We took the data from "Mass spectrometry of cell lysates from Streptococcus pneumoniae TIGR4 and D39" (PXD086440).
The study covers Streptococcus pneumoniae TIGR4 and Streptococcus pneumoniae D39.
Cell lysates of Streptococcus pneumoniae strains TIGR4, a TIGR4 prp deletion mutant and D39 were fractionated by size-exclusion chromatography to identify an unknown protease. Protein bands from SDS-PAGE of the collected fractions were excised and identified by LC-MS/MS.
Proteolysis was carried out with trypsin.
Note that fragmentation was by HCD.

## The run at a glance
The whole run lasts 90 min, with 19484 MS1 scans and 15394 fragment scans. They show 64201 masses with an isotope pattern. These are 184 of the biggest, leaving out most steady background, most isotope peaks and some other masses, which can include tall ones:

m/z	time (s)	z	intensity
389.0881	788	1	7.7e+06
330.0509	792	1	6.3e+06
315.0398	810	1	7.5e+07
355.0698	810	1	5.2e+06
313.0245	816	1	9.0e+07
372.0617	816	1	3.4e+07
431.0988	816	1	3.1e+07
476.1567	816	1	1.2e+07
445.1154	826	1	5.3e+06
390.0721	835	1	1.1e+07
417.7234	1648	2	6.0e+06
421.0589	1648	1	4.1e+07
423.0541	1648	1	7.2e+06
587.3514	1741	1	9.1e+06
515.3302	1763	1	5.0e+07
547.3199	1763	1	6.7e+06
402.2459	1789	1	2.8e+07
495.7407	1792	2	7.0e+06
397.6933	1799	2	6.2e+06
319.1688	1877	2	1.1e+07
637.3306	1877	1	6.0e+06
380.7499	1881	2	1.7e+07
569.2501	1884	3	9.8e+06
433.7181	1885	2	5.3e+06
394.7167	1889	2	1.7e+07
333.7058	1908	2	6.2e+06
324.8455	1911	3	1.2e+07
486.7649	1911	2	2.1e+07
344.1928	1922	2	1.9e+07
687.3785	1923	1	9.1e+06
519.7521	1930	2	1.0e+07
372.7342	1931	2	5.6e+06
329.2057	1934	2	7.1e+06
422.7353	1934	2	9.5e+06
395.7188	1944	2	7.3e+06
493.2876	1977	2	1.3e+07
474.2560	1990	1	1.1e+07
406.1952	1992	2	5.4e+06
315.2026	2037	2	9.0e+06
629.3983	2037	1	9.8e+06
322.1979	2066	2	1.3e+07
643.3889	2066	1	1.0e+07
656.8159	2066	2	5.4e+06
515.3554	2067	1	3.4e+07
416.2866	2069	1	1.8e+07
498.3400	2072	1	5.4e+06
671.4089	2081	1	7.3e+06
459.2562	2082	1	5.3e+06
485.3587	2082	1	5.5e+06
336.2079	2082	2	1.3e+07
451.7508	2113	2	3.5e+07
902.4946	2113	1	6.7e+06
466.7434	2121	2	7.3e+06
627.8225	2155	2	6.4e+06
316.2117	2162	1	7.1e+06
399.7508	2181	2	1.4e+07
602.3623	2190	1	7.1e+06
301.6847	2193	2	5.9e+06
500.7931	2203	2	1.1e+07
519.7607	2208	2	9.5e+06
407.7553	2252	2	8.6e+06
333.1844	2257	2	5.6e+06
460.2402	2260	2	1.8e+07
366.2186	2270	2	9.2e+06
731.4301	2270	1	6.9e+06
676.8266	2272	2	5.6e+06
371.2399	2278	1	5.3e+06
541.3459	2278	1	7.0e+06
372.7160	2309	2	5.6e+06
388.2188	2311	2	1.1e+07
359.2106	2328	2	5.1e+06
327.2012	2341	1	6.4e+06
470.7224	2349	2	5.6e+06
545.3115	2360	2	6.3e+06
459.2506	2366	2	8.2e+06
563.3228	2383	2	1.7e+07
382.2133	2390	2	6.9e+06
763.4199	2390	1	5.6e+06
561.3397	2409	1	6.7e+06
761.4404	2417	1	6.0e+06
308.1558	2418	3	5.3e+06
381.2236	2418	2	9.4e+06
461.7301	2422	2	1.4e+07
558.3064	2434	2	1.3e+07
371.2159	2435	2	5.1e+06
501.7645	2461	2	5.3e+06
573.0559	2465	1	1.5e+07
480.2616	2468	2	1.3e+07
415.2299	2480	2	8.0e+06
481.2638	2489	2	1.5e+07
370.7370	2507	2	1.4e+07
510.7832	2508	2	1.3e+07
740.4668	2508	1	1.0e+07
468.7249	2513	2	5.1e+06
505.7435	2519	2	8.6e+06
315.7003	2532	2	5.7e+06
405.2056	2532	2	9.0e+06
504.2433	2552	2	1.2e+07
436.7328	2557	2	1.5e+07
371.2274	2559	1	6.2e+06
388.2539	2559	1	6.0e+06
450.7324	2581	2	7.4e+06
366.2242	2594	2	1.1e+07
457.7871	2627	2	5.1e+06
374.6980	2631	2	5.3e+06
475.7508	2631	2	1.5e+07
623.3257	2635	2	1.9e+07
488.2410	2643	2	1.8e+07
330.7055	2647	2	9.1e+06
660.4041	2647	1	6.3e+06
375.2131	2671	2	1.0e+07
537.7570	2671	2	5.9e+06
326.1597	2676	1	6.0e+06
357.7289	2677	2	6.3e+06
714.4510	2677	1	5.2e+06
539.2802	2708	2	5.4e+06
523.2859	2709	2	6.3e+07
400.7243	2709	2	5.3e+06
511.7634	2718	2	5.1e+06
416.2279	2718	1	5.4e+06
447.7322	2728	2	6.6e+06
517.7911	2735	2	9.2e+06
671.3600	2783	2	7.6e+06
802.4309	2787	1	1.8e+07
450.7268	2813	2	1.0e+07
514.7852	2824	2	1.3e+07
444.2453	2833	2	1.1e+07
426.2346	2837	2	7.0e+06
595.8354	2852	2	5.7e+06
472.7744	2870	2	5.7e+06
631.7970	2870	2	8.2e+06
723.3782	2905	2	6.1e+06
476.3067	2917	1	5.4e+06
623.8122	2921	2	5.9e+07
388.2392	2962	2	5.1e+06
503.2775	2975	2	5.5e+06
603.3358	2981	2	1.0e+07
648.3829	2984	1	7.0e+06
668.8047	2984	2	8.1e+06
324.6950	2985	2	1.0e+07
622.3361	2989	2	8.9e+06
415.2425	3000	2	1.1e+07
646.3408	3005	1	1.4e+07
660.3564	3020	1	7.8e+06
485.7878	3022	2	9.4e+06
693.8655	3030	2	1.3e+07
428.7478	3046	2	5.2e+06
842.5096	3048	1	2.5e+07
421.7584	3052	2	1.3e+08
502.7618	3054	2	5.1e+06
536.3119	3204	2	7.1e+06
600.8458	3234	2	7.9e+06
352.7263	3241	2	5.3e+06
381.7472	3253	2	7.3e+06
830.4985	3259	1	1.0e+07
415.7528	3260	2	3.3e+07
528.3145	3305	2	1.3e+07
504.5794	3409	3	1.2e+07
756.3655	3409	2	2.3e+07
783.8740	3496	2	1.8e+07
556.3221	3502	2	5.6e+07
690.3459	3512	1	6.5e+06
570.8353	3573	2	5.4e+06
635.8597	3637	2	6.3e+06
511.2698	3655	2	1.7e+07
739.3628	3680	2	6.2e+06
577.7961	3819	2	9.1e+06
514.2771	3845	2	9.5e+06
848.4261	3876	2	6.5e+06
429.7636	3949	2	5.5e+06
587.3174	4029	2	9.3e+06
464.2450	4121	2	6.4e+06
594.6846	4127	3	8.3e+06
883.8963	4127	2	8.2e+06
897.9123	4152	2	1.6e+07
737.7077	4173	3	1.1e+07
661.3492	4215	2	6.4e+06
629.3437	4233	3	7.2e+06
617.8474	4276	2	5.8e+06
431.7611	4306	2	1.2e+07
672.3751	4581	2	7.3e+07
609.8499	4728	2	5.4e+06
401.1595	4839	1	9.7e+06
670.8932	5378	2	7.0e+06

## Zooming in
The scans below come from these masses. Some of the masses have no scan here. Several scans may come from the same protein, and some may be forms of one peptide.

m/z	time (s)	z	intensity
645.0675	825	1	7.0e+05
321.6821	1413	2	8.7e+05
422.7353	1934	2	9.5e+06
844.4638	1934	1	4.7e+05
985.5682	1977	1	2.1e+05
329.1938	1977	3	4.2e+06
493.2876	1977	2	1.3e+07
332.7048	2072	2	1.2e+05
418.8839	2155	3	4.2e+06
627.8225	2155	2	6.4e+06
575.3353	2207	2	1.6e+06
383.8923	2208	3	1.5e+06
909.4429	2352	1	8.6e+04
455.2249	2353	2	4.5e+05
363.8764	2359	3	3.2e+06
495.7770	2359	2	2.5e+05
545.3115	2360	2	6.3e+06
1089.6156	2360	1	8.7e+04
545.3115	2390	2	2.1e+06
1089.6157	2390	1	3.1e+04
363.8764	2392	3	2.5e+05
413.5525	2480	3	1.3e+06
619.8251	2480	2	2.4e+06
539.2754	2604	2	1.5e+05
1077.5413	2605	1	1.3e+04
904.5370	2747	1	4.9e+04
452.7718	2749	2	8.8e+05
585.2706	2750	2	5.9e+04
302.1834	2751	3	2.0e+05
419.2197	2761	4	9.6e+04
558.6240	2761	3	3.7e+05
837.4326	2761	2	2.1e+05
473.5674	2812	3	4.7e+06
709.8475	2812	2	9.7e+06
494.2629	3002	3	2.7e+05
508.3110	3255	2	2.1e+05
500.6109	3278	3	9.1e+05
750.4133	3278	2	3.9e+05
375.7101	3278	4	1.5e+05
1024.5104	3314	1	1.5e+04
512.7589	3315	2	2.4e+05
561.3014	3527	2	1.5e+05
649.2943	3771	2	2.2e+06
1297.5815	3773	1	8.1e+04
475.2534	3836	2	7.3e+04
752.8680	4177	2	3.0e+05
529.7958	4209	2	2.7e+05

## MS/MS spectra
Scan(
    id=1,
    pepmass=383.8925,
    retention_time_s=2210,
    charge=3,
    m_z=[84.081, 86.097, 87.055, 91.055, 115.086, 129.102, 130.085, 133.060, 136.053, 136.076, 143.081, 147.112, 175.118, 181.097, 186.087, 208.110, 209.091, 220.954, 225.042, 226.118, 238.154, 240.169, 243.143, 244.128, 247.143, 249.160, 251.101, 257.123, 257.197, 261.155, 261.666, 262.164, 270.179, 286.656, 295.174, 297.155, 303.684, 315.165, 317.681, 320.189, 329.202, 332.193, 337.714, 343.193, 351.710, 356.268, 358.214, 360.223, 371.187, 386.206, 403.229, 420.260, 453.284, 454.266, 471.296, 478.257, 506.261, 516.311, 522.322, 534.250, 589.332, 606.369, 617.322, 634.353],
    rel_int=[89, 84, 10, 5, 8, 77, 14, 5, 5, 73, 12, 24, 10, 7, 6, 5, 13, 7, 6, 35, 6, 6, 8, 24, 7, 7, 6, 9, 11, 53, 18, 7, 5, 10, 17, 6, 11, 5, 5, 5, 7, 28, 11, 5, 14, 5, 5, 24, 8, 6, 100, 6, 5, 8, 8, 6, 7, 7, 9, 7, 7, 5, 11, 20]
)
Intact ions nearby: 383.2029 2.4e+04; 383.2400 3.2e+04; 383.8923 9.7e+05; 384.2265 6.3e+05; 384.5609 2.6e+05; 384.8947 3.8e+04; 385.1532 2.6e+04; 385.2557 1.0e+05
Candidate: KKVDYIAANK, probability 0.99
Peak labels:
84.081: Imm-K-17
86.097: Imm-L/I
87.055: Imm-N
115.086: int AA-28
129.102: b2^2
130.085: y1-17
136.076: Imm-Y
143.081: int AA
147.112: y1
186.087: int AN
240.169: b2-17
243.143: y2-18
244.128: y2-17
257.123: int AAN
257.197: b2
261.155: y2
315.165: y3-17
317.681: b5^2
332.193: y3
356.268: b3
386.206: y4-17
403.229: y4
453.284: b4-18
454.266: b4-17
471.296: b4
506.261: int KVDY
516.311: y5
617.322: b5-17
634.353: b5

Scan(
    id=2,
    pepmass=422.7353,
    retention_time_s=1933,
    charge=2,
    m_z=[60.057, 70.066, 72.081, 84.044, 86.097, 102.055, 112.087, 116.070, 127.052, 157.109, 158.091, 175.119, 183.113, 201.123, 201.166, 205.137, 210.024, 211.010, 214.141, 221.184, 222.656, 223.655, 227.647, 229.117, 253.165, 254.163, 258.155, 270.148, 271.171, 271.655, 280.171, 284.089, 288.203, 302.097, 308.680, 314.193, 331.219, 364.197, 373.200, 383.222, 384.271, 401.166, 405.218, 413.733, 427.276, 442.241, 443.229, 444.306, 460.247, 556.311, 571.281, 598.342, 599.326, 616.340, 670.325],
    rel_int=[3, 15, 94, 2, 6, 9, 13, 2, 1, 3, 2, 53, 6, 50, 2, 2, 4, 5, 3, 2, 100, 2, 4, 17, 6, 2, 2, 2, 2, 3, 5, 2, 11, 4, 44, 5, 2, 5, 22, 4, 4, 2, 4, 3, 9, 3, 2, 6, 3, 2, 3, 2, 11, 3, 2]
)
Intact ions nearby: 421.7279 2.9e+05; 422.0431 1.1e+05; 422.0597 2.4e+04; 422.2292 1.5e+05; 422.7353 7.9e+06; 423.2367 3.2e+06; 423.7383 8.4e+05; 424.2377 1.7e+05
Candidate: VEGDLRR, probability 0.99
Peak labels:
72.081: Imm-V
84.044: Imm-E-18
86.097: Imm-L/I
102.055: Imm-E
112.087: Imm-R-17
157.109: y1-18
158.091: y1-17
175.119: y1
201.123: a2
229.117: b2
271.655: y4-17^2
280.171: y4^2
284.089: int EGD-18
302.097: int EGD
308.680: y5^2
314.193: y2-17
331.219: y2
364.197: y6-18^2
373.200: y6^2
401.166: b4
413.733: p-18^2
427.276: y3-17
442.241: int GDLR
444.306: y3
598.342: y5-18
599.326: y5-17

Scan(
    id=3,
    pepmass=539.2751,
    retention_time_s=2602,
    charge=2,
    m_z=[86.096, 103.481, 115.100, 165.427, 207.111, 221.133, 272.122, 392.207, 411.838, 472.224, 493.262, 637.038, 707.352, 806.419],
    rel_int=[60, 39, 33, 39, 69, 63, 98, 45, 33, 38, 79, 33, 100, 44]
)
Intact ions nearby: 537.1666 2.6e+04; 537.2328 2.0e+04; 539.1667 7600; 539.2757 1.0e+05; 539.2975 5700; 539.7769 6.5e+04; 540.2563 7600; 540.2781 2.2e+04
Candidate: GDVVDVTGTSK, probability 0.90
Peak labels:
272.122: b3
392.207: y4
493.262: y5
707.352: y7
806.419: y8

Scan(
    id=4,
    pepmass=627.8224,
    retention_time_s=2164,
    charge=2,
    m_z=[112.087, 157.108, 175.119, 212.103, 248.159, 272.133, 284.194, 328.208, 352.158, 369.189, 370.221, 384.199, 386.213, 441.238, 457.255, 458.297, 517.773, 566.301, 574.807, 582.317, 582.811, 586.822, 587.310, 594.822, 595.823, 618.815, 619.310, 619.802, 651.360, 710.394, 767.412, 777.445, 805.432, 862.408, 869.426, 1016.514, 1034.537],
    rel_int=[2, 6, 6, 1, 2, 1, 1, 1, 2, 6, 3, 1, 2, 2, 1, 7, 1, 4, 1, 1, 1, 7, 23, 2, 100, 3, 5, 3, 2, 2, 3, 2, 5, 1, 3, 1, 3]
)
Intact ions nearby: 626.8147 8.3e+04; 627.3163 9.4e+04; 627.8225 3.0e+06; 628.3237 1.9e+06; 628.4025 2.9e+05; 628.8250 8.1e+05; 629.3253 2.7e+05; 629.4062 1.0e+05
Candidate: RPGSM(ox)GPVAPNR, probability 0.90
Peak labels:
112.087: Imm-R-17
157.108: y1-18
175.119: y1
272.133: y2-17
369.189: y3-17
386.213: y3
457.255: y4
595.823: p-64^2
618.815: p-18^2
619.310: p-17^2
710.394: y7
805.432: b9-64
869.426: b9
1034.537: y11-64

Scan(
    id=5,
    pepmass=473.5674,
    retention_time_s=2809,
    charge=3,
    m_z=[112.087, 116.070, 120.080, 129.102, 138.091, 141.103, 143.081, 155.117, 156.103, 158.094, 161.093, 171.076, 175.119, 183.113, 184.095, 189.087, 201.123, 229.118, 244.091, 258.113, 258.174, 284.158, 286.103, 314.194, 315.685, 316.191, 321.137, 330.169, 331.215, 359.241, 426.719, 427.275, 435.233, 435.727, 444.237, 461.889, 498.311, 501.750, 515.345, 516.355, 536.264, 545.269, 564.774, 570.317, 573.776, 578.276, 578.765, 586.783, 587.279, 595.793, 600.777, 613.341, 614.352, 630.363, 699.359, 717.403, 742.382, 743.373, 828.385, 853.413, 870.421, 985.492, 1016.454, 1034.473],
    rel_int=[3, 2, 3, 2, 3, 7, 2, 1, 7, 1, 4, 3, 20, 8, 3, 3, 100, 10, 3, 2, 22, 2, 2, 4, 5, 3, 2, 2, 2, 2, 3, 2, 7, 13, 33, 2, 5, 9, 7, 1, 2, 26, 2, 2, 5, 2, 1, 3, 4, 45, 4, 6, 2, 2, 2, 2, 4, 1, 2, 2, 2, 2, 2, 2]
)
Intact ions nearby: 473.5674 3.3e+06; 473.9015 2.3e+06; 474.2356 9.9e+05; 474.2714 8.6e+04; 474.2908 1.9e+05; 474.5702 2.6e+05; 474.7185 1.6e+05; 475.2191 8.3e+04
Candidate: DLTSDQEDAIRR, probability 0.99
Peak labels:
112.087: Imm-R-17
158.094: y1-17
161.093: int TS-28
171.076: int TS-18
175.119: y1
189.087: int TS
201.123: a2
229.118: b2
244.091: int DQ
258.174: y4^2
314.194: y2-17
315.685: y5^2
330.169: b3
331.215: y2
427.275: y3-17
435.233: y7-18^2
435.727: y7-17^2
444.237: y7^2
498.311: y4-17
501.750: y8^2
515.345: y4
536.264: y9-18^2
545.269: y9^2
586.783: y10-18^2
587.279: y10-17^2
595.793: y10^2
613.341: y5-17
630.363: y5
742.382: y6-17

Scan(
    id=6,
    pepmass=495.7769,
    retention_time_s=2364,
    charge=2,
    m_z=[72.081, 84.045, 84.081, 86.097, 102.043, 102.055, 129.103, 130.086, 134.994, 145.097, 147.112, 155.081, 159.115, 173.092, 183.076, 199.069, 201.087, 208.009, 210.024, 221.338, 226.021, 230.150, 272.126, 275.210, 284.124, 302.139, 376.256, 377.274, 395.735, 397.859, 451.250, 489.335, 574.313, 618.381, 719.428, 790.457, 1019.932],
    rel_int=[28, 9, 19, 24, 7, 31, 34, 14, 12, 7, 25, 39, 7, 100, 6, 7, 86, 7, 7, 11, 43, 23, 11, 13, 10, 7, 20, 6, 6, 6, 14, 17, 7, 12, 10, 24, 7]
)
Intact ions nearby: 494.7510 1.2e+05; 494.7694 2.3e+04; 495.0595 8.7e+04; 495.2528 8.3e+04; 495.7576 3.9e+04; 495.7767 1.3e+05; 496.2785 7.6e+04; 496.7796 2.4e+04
Candidate: AEATELTKK, probability 0.99
Peak labels:
84.045: Imm-E-18
84.081: Imm-K-17
86.097: Imm-L/I
102.055: Imm-E
129.103: y1-18
130.086: y1-17
147.112: y1
173.092: a2
183.076: b2-18
201.087: b2
230.150: int TK
272.126: b3
275.210: y2
376.256: y3
395.735: y7^2
451.250: y8-18^2
489.335: y4
618.381: y5
719.428: y6
790.457: y7

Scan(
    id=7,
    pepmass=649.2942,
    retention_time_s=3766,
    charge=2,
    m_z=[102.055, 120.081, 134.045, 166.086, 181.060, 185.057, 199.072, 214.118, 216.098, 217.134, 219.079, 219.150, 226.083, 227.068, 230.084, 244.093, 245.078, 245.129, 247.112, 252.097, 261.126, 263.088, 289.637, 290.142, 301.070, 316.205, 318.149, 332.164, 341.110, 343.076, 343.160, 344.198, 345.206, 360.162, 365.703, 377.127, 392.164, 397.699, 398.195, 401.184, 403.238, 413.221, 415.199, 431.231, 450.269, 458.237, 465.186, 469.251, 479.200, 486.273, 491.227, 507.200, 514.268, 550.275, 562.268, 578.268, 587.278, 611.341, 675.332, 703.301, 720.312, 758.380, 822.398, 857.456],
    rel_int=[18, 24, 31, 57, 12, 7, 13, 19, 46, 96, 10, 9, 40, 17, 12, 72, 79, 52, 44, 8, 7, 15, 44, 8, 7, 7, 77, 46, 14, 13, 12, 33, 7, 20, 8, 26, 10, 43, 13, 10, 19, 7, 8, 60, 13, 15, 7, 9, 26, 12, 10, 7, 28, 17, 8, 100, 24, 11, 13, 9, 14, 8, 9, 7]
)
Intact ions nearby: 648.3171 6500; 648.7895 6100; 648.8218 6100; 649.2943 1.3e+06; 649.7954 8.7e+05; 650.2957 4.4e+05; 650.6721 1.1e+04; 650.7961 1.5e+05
Candidate: VM(ox)ALM(ox)PFVNED, probability 0.99
Peak labels:
102.055: Imm-E
120.081: Imm-F
134.045: y1
245.078: y2-18
247.112: b2
263.088: y2
318.149: b3
332.164: int M(ox)AL
343.160: int VNE
344.198: int PFV
377.127: y3
392.164: int M(ox)PF
403.238: a4
413.221: b4-18
431.231: b4
458.237: int PFVN
479.200: int M(ox)ALM(ox)
514.268: b5-64
550.275: a5
578.268: b5
675.332: b6
703.301: y6-17
720.312: y6
822.398: b7
857.456: b8-64

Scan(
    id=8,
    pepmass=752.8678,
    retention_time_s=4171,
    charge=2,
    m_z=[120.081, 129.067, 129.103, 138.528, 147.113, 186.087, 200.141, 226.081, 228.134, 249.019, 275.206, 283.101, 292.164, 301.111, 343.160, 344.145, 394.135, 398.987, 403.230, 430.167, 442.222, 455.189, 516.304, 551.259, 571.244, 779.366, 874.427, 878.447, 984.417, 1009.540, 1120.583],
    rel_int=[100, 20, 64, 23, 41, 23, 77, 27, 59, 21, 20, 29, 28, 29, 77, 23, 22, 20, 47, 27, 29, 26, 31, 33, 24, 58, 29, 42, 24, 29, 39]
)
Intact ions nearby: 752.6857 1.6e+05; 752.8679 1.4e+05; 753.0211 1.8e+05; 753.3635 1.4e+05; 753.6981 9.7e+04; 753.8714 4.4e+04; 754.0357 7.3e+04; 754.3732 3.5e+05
Candidate: unidentified

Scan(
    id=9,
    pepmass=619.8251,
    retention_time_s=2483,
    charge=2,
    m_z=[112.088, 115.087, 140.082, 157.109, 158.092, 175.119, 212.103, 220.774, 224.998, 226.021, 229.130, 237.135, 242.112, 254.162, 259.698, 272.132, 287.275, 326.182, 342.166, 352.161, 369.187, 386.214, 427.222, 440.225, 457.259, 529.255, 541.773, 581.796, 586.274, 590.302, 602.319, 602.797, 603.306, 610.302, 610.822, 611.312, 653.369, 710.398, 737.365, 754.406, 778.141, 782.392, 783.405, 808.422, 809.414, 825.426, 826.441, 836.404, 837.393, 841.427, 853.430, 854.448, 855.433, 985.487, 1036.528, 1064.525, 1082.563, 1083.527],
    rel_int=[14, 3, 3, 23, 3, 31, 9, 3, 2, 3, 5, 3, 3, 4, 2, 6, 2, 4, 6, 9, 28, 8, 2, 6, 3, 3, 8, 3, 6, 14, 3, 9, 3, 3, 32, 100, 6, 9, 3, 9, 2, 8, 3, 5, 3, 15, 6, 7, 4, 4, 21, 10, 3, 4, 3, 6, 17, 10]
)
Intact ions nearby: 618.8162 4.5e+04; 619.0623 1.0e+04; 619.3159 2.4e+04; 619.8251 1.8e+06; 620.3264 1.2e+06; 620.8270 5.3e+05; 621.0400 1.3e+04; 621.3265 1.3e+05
Compared with scan 4, this peptide measures about 15.99 Da lighter. Recurring here: scan 4's y1, y3, y4 and y7. Moved by the same mass: scan 4's b9 to 853.430.
Candidate: RPGSMGPVAPNR, probability 0.99
Peak labels:
112.088: Imm-R-17
157.109: y1-18
158.092: y1-17
175.119: y1
212.103: int PN
237.135: b2-17
242.112: int PGS
254.162: b2
272.132: y2-17
342.166: b7^2
369.187: y3-17
386.214: y3
427.222: b9^2
440.225: y4-17
457.259: y4
529.255: b5
541.773: y11^2
586.274: b6
610.822: p-18^2
611.312: p-17^2
653.369: y6
710.398: y7
754.406: a8
782.392: b8
836.404: b9-17
841.427: y8
853.430: b9
985.487: y10
1036.528: a11
1064.525: b11

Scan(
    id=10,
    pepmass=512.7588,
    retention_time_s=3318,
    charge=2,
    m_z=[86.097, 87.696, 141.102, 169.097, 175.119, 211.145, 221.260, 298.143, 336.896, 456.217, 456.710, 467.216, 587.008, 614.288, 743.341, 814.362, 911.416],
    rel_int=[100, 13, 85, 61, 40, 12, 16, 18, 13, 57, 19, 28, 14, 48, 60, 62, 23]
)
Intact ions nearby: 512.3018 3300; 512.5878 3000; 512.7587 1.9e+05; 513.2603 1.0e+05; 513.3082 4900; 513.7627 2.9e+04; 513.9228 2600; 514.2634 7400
Candidate: IPAEFYER, probability 0.99
Peak labels:
86.097: Imm-L/I
141.102: int PA-28
169.097: int PA
175.119: y1
211.145: b2
456.217: y7^2
467.216: y3
614.288: y4
743.341: y5
814.362: y6
911.416: y7

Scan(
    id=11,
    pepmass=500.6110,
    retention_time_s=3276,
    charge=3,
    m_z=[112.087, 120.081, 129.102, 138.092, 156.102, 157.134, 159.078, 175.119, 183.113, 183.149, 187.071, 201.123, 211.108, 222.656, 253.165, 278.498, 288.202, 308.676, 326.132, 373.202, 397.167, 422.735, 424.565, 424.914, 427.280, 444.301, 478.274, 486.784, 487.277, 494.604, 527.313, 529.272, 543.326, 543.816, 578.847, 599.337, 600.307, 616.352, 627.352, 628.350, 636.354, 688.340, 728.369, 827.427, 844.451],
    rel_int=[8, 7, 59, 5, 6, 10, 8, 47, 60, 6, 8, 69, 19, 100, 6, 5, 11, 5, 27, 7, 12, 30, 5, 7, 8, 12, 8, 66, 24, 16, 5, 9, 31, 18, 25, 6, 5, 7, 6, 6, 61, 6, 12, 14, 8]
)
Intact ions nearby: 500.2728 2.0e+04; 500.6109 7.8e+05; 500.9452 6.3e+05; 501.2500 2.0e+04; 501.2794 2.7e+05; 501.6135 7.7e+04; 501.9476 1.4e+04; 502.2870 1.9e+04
Relative to scan 2, the neutral mass is about 655.36 Da heavier. Shared peaks include scan 2's y1, y3, y5^2 and y6^2.
Candidate: EVDAIKVEGDLRR, probability 0.99
Peak labels:
112.087: Imm-R-17
159.078: int DA-28
175.119: y1
187.071: int DA
201.123: a2
211.108: b2-18
222.656: y3^2
308.676: y5^2
326.132: b3-18
373.202: y6^2
397.167: b4-18
422.735: y7^2
427.280: y3-17
444.301: y3
478.274: y8-17^2
486.784: y8^2
494.604: p-18^3
543.326: y9^2
578.847: y10^2
599.337: y5-17
616.352: y5
627.352: y11-18^2
636.354: y11^2
728.369: y6-17
827.427: y7-17
844.451: y7

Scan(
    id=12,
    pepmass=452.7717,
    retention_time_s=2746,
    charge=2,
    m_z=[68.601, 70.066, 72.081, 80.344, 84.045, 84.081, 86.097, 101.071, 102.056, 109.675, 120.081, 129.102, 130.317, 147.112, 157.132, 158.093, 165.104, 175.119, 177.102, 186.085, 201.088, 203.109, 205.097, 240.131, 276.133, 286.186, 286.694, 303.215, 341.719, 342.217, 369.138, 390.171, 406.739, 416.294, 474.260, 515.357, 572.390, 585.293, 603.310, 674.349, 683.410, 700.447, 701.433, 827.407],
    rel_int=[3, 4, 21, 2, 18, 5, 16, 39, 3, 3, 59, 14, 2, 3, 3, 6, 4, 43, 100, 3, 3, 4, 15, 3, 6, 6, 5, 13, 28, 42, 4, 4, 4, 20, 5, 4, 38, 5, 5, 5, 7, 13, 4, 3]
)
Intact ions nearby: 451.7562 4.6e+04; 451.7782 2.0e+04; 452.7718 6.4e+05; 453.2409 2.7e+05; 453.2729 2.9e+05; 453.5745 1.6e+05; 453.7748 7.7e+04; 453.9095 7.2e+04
Candidate: GFQGVIKR, probability 0.99
Peak labels:
72.081: Imm-V
84.045: Imm-Q-17
84.081: Imm-K-17
86.097: Imm-L/I
101.071: Imm-Q
120.081: Imm-F
158.093: y1-17
175.119: y1
177.102: a2
205.097: b2
276.133: int FQ
286.186: y2-17
286.694: y5^2
303.215: y2
342.217: y6-17^2
390.171: b4
416.294: y3
515.357: y4
572.390: y5
585.293: b6-17
683.410: y6-17
700.447: y6

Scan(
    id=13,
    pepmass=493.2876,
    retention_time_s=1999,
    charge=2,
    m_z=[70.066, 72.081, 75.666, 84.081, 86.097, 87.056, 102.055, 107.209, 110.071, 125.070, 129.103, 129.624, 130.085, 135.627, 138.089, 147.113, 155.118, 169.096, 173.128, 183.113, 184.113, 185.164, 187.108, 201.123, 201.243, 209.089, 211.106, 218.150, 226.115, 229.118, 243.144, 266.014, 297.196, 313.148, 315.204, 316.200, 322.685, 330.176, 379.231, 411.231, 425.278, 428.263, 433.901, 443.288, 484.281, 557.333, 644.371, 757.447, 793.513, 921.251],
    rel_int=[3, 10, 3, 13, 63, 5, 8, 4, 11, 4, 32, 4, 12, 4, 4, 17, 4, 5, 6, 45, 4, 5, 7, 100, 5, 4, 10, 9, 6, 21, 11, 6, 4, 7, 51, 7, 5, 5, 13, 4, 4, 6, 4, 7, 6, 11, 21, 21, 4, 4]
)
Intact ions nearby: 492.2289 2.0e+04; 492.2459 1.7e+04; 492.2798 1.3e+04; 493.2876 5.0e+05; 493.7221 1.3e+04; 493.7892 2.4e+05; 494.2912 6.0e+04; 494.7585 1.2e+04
Candidate: EVLSNKPAK, probability 0.99
Peak labels:
70.066: Imm-P
72.081: Imm-V
84.081: Imm-K-17
86.097: Imm-L/I
87.056: Imm-N
102.055: a1
129.103: y1-18
130.085: y1-17
147.113: y1
169.096: int PA
201.123: a2
211.106: b2-18
218.150: y2
229.118: b2
243.144: int NK
315.204: y3
322.685: y6^2
330.176: int SNK
379.231: y7^2
411.231: int NKPA
484.281: p-18^2
557.333: y5
644.371: y6
757.447: y7

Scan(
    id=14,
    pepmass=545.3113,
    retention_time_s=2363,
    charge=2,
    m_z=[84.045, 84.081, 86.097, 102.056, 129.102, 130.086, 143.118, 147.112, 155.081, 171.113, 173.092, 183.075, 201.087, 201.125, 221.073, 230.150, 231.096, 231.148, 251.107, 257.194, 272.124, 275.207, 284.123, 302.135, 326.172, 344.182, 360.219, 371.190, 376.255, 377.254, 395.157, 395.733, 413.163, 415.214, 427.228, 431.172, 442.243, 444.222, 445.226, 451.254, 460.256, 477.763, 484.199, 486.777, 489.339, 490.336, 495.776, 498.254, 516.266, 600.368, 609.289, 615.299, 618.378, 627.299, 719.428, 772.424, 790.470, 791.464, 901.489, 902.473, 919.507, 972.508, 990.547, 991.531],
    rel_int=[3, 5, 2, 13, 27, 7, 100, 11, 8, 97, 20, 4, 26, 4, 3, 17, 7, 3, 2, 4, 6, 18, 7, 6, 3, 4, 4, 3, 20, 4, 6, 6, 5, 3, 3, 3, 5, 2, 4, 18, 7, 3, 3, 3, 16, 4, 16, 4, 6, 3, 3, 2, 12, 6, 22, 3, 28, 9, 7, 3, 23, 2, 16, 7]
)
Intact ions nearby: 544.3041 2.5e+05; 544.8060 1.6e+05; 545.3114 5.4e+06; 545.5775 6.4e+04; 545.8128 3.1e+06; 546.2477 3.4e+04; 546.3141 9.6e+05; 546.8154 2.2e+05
Relative to scan 6, this peptide measures about 99.07 Da heavier. The two peak together, so the shorter may have broken off the longer in the ion source. Shared peaks include that scan's y1, y2, y3, y4, y5, y6, y7 and y7^2. Moved by the same mass: scan 6's b3 to 371.190 (b4 here).
Candidate: VAEATELTKK, probability 0.99
Peak labels:
84.045: Imm-E-18
84.081: Imm-K-17
86.097: Imm-L/I
102.056: Imm-E
129.102: y1-18
130.086: y1-17
143.118: a2
147.112: y1
155.081: int AT-18
171.113: b2
173.092: int AT
183.075: int AE-18
201.087: int AE
230.150: int TK
231.096: int TE
257.194: y2-18
272.124: int AEA
275.207: y2
284.123: int EAT-18
302.135: int EAT
326.172: int TEL-18
344.182: int TEL
360.219: y6^2
371.190: b4
376.255: y3
395.733: y7^2
445.226: int TELT
451.254: y8-18^2
460.256: y8^2
486.777: y9-18^2
489.339: y4
495.776: y9^2
600.368: y5-18
618.378: y5
719.428: y6
790.470: y7
901.489: y8-18
902.473: y8-17
919.507: y8
990.547: y9

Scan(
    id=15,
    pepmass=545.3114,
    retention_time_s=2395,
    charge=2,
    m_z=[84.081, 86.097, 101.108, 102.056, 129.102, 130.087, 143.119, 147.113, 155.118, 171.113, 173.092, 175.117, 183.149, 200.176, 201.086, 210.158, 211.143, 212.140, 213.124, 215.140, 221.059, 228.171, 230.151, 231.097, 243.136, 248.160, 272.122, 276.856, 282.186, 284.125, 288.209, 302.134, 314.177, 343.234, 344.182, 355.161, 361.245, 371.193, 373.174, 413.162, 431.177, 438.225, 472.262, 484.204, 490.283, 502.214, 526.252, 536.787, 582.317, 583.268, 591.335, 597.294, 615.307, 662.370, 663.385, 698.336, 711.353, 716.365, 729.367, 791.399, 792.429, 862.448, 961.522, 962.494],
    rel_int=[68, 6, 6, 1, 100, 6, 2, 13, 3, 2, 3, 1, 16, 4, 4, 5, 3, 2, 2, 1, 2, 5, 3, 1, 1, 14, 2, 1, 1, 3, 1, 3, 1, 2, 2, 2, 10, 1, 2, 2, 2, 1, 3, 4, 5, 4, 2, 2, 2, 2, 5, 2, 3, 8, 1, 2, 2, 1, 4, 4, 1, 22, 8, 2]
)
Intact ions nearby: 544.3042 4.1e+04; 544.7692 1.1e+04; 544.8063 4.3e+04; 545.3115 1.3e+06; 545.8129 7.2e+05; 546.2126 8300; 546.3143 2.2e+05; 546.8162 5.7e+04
Candidate: KVAEATELTK, probability 0.99
Peak labels:
84.081: Imm-K-17
86.097: Imm-L/I
101.108: a1
102.056: Imm-E
129.102: y1-18
130.087: y1-17
147.113: y1
200.176: a2
210.158: b2-18
211.143: b2-17
228.171: b2
230.151: y2-18
248.160: y2
272.122: int AEA
282.186: b3-17
284.125: int EAT-18
302.134: int EAT
343.234: y3-18
344.182: int TEL
361.245: y3
371.193: int VAEA
373.174: int AEAT
431.177: int EATE
472.262: b9^2
490.283: y4
582.317: b6-18
591.335: y5
662.370: y6
729.367: b7
862.448: y8
961.522: y9

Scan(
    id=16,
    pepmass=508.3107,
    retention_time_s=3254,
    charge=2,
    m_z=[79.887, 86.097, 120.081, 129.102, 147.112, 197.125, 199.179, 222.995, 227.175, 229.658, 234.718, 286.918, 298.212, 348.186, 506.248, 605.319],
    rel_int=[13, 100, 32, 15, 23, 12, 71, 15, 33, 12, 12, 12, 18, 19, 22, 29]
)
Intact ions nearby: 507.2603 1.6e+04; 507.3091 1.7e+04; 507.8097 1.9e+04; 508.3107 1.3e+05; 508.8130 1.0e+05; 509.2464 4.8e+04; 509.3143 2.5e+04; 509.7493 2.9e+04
Candidate: LIAIVGTNSK, probability 0.99
Peak labels:
86.097: Imm-L/I
129.102: y1-18
147.112: y1
199.179: a2
227.175: b2
298.212: b3
348.186: y3
605.319: y6

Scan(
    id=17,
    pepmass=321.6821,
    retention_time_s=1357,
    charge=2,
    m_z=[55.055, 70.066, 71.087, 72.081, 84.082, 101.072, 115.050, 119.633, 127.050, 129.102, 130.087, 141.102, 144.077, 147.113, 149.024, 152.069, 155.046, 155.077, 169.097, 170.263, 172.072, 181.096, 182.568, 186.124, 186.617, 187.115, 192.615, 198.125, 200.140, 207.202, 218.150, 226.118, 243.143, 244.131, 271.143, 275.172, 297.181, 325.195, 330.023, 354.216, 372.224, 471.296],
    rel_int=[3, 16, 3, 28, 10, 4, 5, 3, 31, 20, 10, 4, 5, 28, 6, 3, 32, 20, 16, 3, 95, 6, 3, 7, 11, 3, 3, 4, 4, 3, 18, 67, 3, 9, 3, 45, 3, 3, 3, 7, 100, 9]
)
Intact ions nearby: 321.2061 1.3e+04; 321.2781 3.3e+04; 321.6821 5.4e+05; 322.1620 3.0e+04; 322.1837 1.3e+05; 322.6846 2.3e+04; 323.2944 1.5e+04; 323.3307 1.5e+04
Candidate: GNVPGAK, probability 0.99
Peak labels:
70.066: Imm-P
72.081: Imm-V
84.082: Imm-K-17
129.102: y1-18
130.087: y1-17
144.077: a2
147.113: y1
155.046: b2-17
172.072: b2
186.617: y4^2
200.140: y2-18
218.150: y2
226.118: int PGA
243.143: a3
271.143: b3
275.172: y3
354.216: y4-18
372.224: y4
471.296: y5

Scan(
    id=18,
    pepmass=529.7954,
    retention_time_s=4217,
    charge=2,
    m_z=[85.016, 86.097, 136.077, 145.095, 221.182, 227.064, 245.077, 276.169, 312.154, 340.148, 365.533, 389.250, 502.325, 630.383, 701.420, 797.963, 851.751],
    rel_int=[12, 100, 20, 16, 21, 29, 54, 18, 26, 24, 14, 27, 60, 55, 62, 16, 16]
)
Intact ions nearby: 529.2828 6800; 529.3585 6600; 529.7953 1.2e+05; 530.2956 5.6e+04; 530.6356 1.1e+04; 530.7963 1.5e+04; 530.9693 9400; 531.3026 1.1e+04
Candidate: EDIAQLLTR, probability 0.99
Peak labels:
86.097: Imm-L/I
227.064: b2-18
245.077: b2
276.169: y2
340.148: b3-18
389.250: y3
502.325: y4
630.383: y5
701.420: y6

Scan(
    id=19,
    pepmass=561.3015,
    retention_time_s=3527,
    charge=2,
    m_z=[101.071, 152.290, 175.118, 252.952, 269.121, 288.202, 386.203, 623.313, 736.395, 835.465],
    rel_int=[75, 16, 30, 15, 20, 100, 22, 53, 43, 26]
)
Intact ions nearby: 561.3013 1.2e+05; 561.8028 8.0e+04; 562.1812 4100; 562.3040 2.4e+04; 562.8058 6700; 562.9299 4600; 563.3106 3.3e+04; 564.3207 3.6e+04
Candidate: ASQVLGYDLR, probability 0.99
Peak labels:
101.071: Imm-Q
175.118: y1
269.121: b3-18
288.202: y2
386.203: b4
623.313: y5
736.395: y6
835.465: y7

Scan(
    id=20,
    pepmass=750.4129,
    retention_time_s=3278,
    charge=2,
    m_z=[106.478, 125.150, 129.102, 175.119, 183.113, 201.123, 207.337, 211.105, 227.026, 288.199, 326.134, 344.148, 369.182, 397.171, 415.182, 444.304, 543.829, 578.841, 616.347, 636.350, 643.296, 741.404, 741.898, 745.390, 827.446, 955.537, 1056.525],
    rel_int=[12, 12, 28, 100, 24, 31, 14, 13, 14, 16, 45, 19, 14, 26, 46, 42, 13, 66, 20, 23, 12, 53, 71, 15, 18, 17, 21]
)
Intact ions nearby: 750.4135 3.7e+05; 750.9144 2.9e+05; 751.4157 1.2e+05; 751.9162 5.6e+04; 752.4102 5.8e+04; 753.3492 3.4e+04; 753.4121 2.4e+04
The same neutral mass as scan 11, at another charge and at about the same time. The peaks in common include scan 11's y1, y3, y5, y10^2 and y11^2.
Candidate: EVDAIKVEGDLRR, probability 0.99
Peak labels:
175.119: y1
201.123: a2
211.105: b2-18
326.134: b3-18
344.148: b3
397.171: b4-18
415.182: b4
444.304: y3
578.841: y10^2
616.347: y5
636.350: y11^2
741.404: p-18^2
741.898: p-17^2
745.390: y6
827.446: y7-17
955.537: y8-17
1056.525: b10

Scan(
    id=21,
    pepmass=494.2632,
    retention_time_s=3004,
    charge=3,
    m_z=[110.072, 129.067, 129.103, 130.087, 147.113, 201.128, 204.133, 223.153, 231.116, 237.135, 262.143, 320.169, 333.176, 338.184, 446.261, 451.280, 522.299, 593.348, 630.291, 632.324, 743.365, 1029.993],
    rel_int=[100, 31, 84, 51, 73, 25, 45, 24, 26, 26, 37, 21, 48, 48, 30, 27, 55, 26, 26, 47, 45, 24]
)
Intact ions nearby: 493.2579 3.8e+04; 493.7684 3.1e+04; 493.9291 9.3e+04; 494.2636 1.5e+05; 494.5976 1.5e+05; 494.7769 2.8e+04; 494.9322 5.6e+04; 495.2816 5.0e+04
Candidate: SIHIAAQQGEIADK, probability 0.99
Peak labels:
110.072: Imm-H
129.103: y1-18
130.087: y1-17
147.113: y1
262.143: y2
320.169: b3-18
333.176: y3
338.184: b3
446.261: y4
522.299: b5
593.348: b6
632.324: y6
743.365: y7-17

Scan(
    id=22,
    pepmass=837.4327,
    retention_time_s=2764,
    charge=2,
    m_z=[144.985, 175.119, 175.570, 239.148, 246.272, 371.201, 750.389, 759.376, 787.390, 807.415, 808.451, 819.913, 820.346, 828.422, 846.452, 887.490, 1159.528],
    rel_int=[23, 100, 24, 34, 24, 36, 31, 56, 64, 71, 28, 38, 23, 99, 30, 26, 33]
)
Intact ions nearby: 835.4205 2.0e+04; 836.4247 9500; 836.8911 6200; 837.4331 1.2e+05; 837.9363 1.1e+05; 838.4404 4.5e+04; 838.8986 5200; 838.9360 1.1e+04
Candidate: VRDLTSDQEDAIRR, probability 0.90
Peak labels:
175.119: y1
239.148: b2-17
371.201: b3
750.389: b13^2
787.390: b7
828.422: p-18^2
1159.528: b10

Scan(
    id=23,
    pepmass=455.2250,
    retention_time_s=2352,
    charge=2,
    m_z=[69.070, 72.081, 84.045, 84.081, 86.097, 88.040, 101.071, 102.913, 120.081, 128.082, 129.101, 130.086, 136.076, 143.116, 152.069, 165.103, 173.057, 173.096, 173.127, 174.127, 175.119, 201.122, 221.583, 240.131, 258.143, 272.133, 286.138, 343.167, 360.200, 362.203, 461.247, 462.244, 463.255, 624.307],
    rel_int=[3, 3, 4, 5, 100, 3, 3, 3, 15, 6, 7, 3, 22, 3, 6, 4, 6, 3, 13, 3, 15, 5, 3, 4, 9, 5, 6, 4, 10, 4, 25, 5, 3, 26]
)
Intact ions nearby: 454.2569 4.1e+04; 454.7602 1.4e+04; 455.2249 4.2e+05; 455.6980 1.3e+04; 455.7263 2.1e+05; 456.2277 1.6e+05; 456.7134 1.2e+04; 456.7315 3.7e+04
Candidate: DGIYTANR, probability 0.99
Peak labels:
86.097: Imm-L/I
88.040: a1
136.076: Imm-Y
173.057: b2
175.119: y1
258.143: a3
272.133: y2-17
286.138: b3
343.167: y3-17
360.200: y3
461.247: y4
624.307: y5

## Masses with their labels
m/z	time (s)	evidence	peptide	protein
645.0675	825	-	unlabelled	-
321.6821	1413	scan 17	GNVPGAK	rplC
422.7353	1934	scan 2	VEGDLRR	rpsM
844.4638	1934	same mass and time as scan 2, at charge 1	VEGDLRR	rpsM
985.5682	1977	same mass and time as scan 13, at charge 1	EVLSNKPAK	rplC
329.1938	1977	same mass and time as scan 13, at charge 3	EVLSNKPAK	rplC
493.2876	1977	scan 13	EVLSNKPAK	rplC
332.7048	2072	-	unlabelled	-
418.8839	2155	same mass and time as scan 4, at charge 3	RPGSM(ox)GPVAPNR	rplC
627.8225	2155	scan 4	RPGSM(ox)GPVAPNR	rplC
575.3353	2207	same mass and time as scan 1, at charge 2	KKVDYIAANK	rpsR
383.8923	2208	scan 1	KKVDYIAANK	rpsR
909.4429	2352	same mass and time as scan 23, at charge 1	DGIYTANR	Cof family protein (A0A0H2UQI8)
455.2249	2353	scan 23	DGIYTANR	Cof family protein (A0A0H2UQI8)
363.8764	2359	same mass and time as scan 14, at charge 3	VAEATELTKK	hup
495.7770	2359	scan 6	AEATELTKK	hup
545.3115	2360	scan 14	VAEATELTKK	hup
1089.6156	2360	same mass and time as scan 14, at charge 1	VAEATELTKK	hup
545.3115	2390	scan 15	KVAEATELTK	hup
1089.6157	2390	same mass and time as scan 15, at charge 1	KVAEATELTK	hup
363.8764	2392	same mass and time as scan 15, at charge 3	KVAEATELTK	hup
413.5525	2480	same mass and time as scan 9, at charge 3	RPGSMGPVAPNR	rplC
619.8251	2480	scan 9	RPGSMGPVAPNR	rplC
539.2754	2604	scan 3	GDVVDVTGTSK	rplC
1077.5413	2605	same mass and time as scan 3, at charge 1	GDVVDVTGTSK	rplC
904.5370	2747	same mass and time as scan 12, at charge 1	GFQGVIKR	rplC
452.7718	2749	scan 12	GFQGVIKR	rplC
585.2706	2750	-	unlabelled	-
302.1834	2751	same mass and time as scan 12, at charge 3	GFQGVIKR	rplC
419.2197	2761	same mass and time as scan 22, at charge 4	VRDLTSDQEDAIRR	rpsM
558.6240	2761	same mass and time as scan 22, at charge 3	VRDLTSDQEDAIRR	rpsM
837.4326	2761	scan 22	VRDLTSDQEDAIRR	rpsM
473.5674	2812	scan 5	DLTSDQEDAIRR	rpsM
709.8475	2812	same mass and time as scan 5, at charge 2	DLTSDQEDAIRR	rpsM
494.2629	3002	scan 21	SIHIAAQQGEIADK	deoD
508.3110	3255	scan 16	LIAIVGTNSK	NADPH-dependent FMN reductase (A0A0H2ZP54)
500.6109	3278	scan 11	EVDAIKVEGDLRR	rpsM
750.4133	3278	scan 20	EVDAIKVEGDLRR	rpsM
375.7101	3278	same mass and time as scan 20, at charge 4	EVDAIKVEGDLRR	rpsM
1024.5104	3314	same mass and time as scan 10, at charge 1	IPAEFYER	Cof family protein (A0A0H2UQI8)
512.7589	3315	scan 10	IPAEFYER	Cof family protein (A0A0H2UQI8)
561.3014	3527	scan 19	ASQVLGYDLR	fabD
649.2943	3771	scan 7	VM(ox)ALM(ox)PFVNED	rpsR
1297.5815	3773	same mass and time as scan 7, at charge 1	VM(ox)ALM(ox)PFVNED	rpsR
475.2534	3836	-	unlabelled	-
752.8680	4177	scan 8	unlabelled	-
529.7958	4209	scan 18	EDIAQLLTR	fabD

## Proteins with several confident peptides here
- Scans 1 and 7: 2 peptides of Small ribosomal subunit protein bS18 (rpsR, Q04JL0). These scans cover residues 13-22 and 69-79 of its 79 residues.
- Scans 2, 5, 11, 20 and 22: 4 peptides of Small ribosomal subunit protein uS13 (rpsM, Q04ML3). These scans cover residues 45-71 of its 121 residues.
- Scans 3, 4, 9, 12, 13 and 17: 5 peptides of Large ribosomal subunit protein uL3 (rplC, Q04MN6). These scans cover residues 58-66, 103-113, 116-123, 140-151 and 188-194 of its 208 residues.
- Scans 6, 14 and 15: 3 peptides of DNA-binding protein HU (hup, A0A0H2ZMW4). These scans cover residues 10-20 of its 91 residues.
- Scans 10 and 23: 2 peptides of Cof family protein (SP_1291, A0A0H2UQI8). These scans cover residues 113-120 and 169-176 of its 268 residues.
- Scans 18 and 19: 2 peptides of Malonyl CoA-acyl carrier protein transacylase (fabD, A0A0H2ZQZ1). These scans cover residues 36-45 and 238-246 of its 306 residues.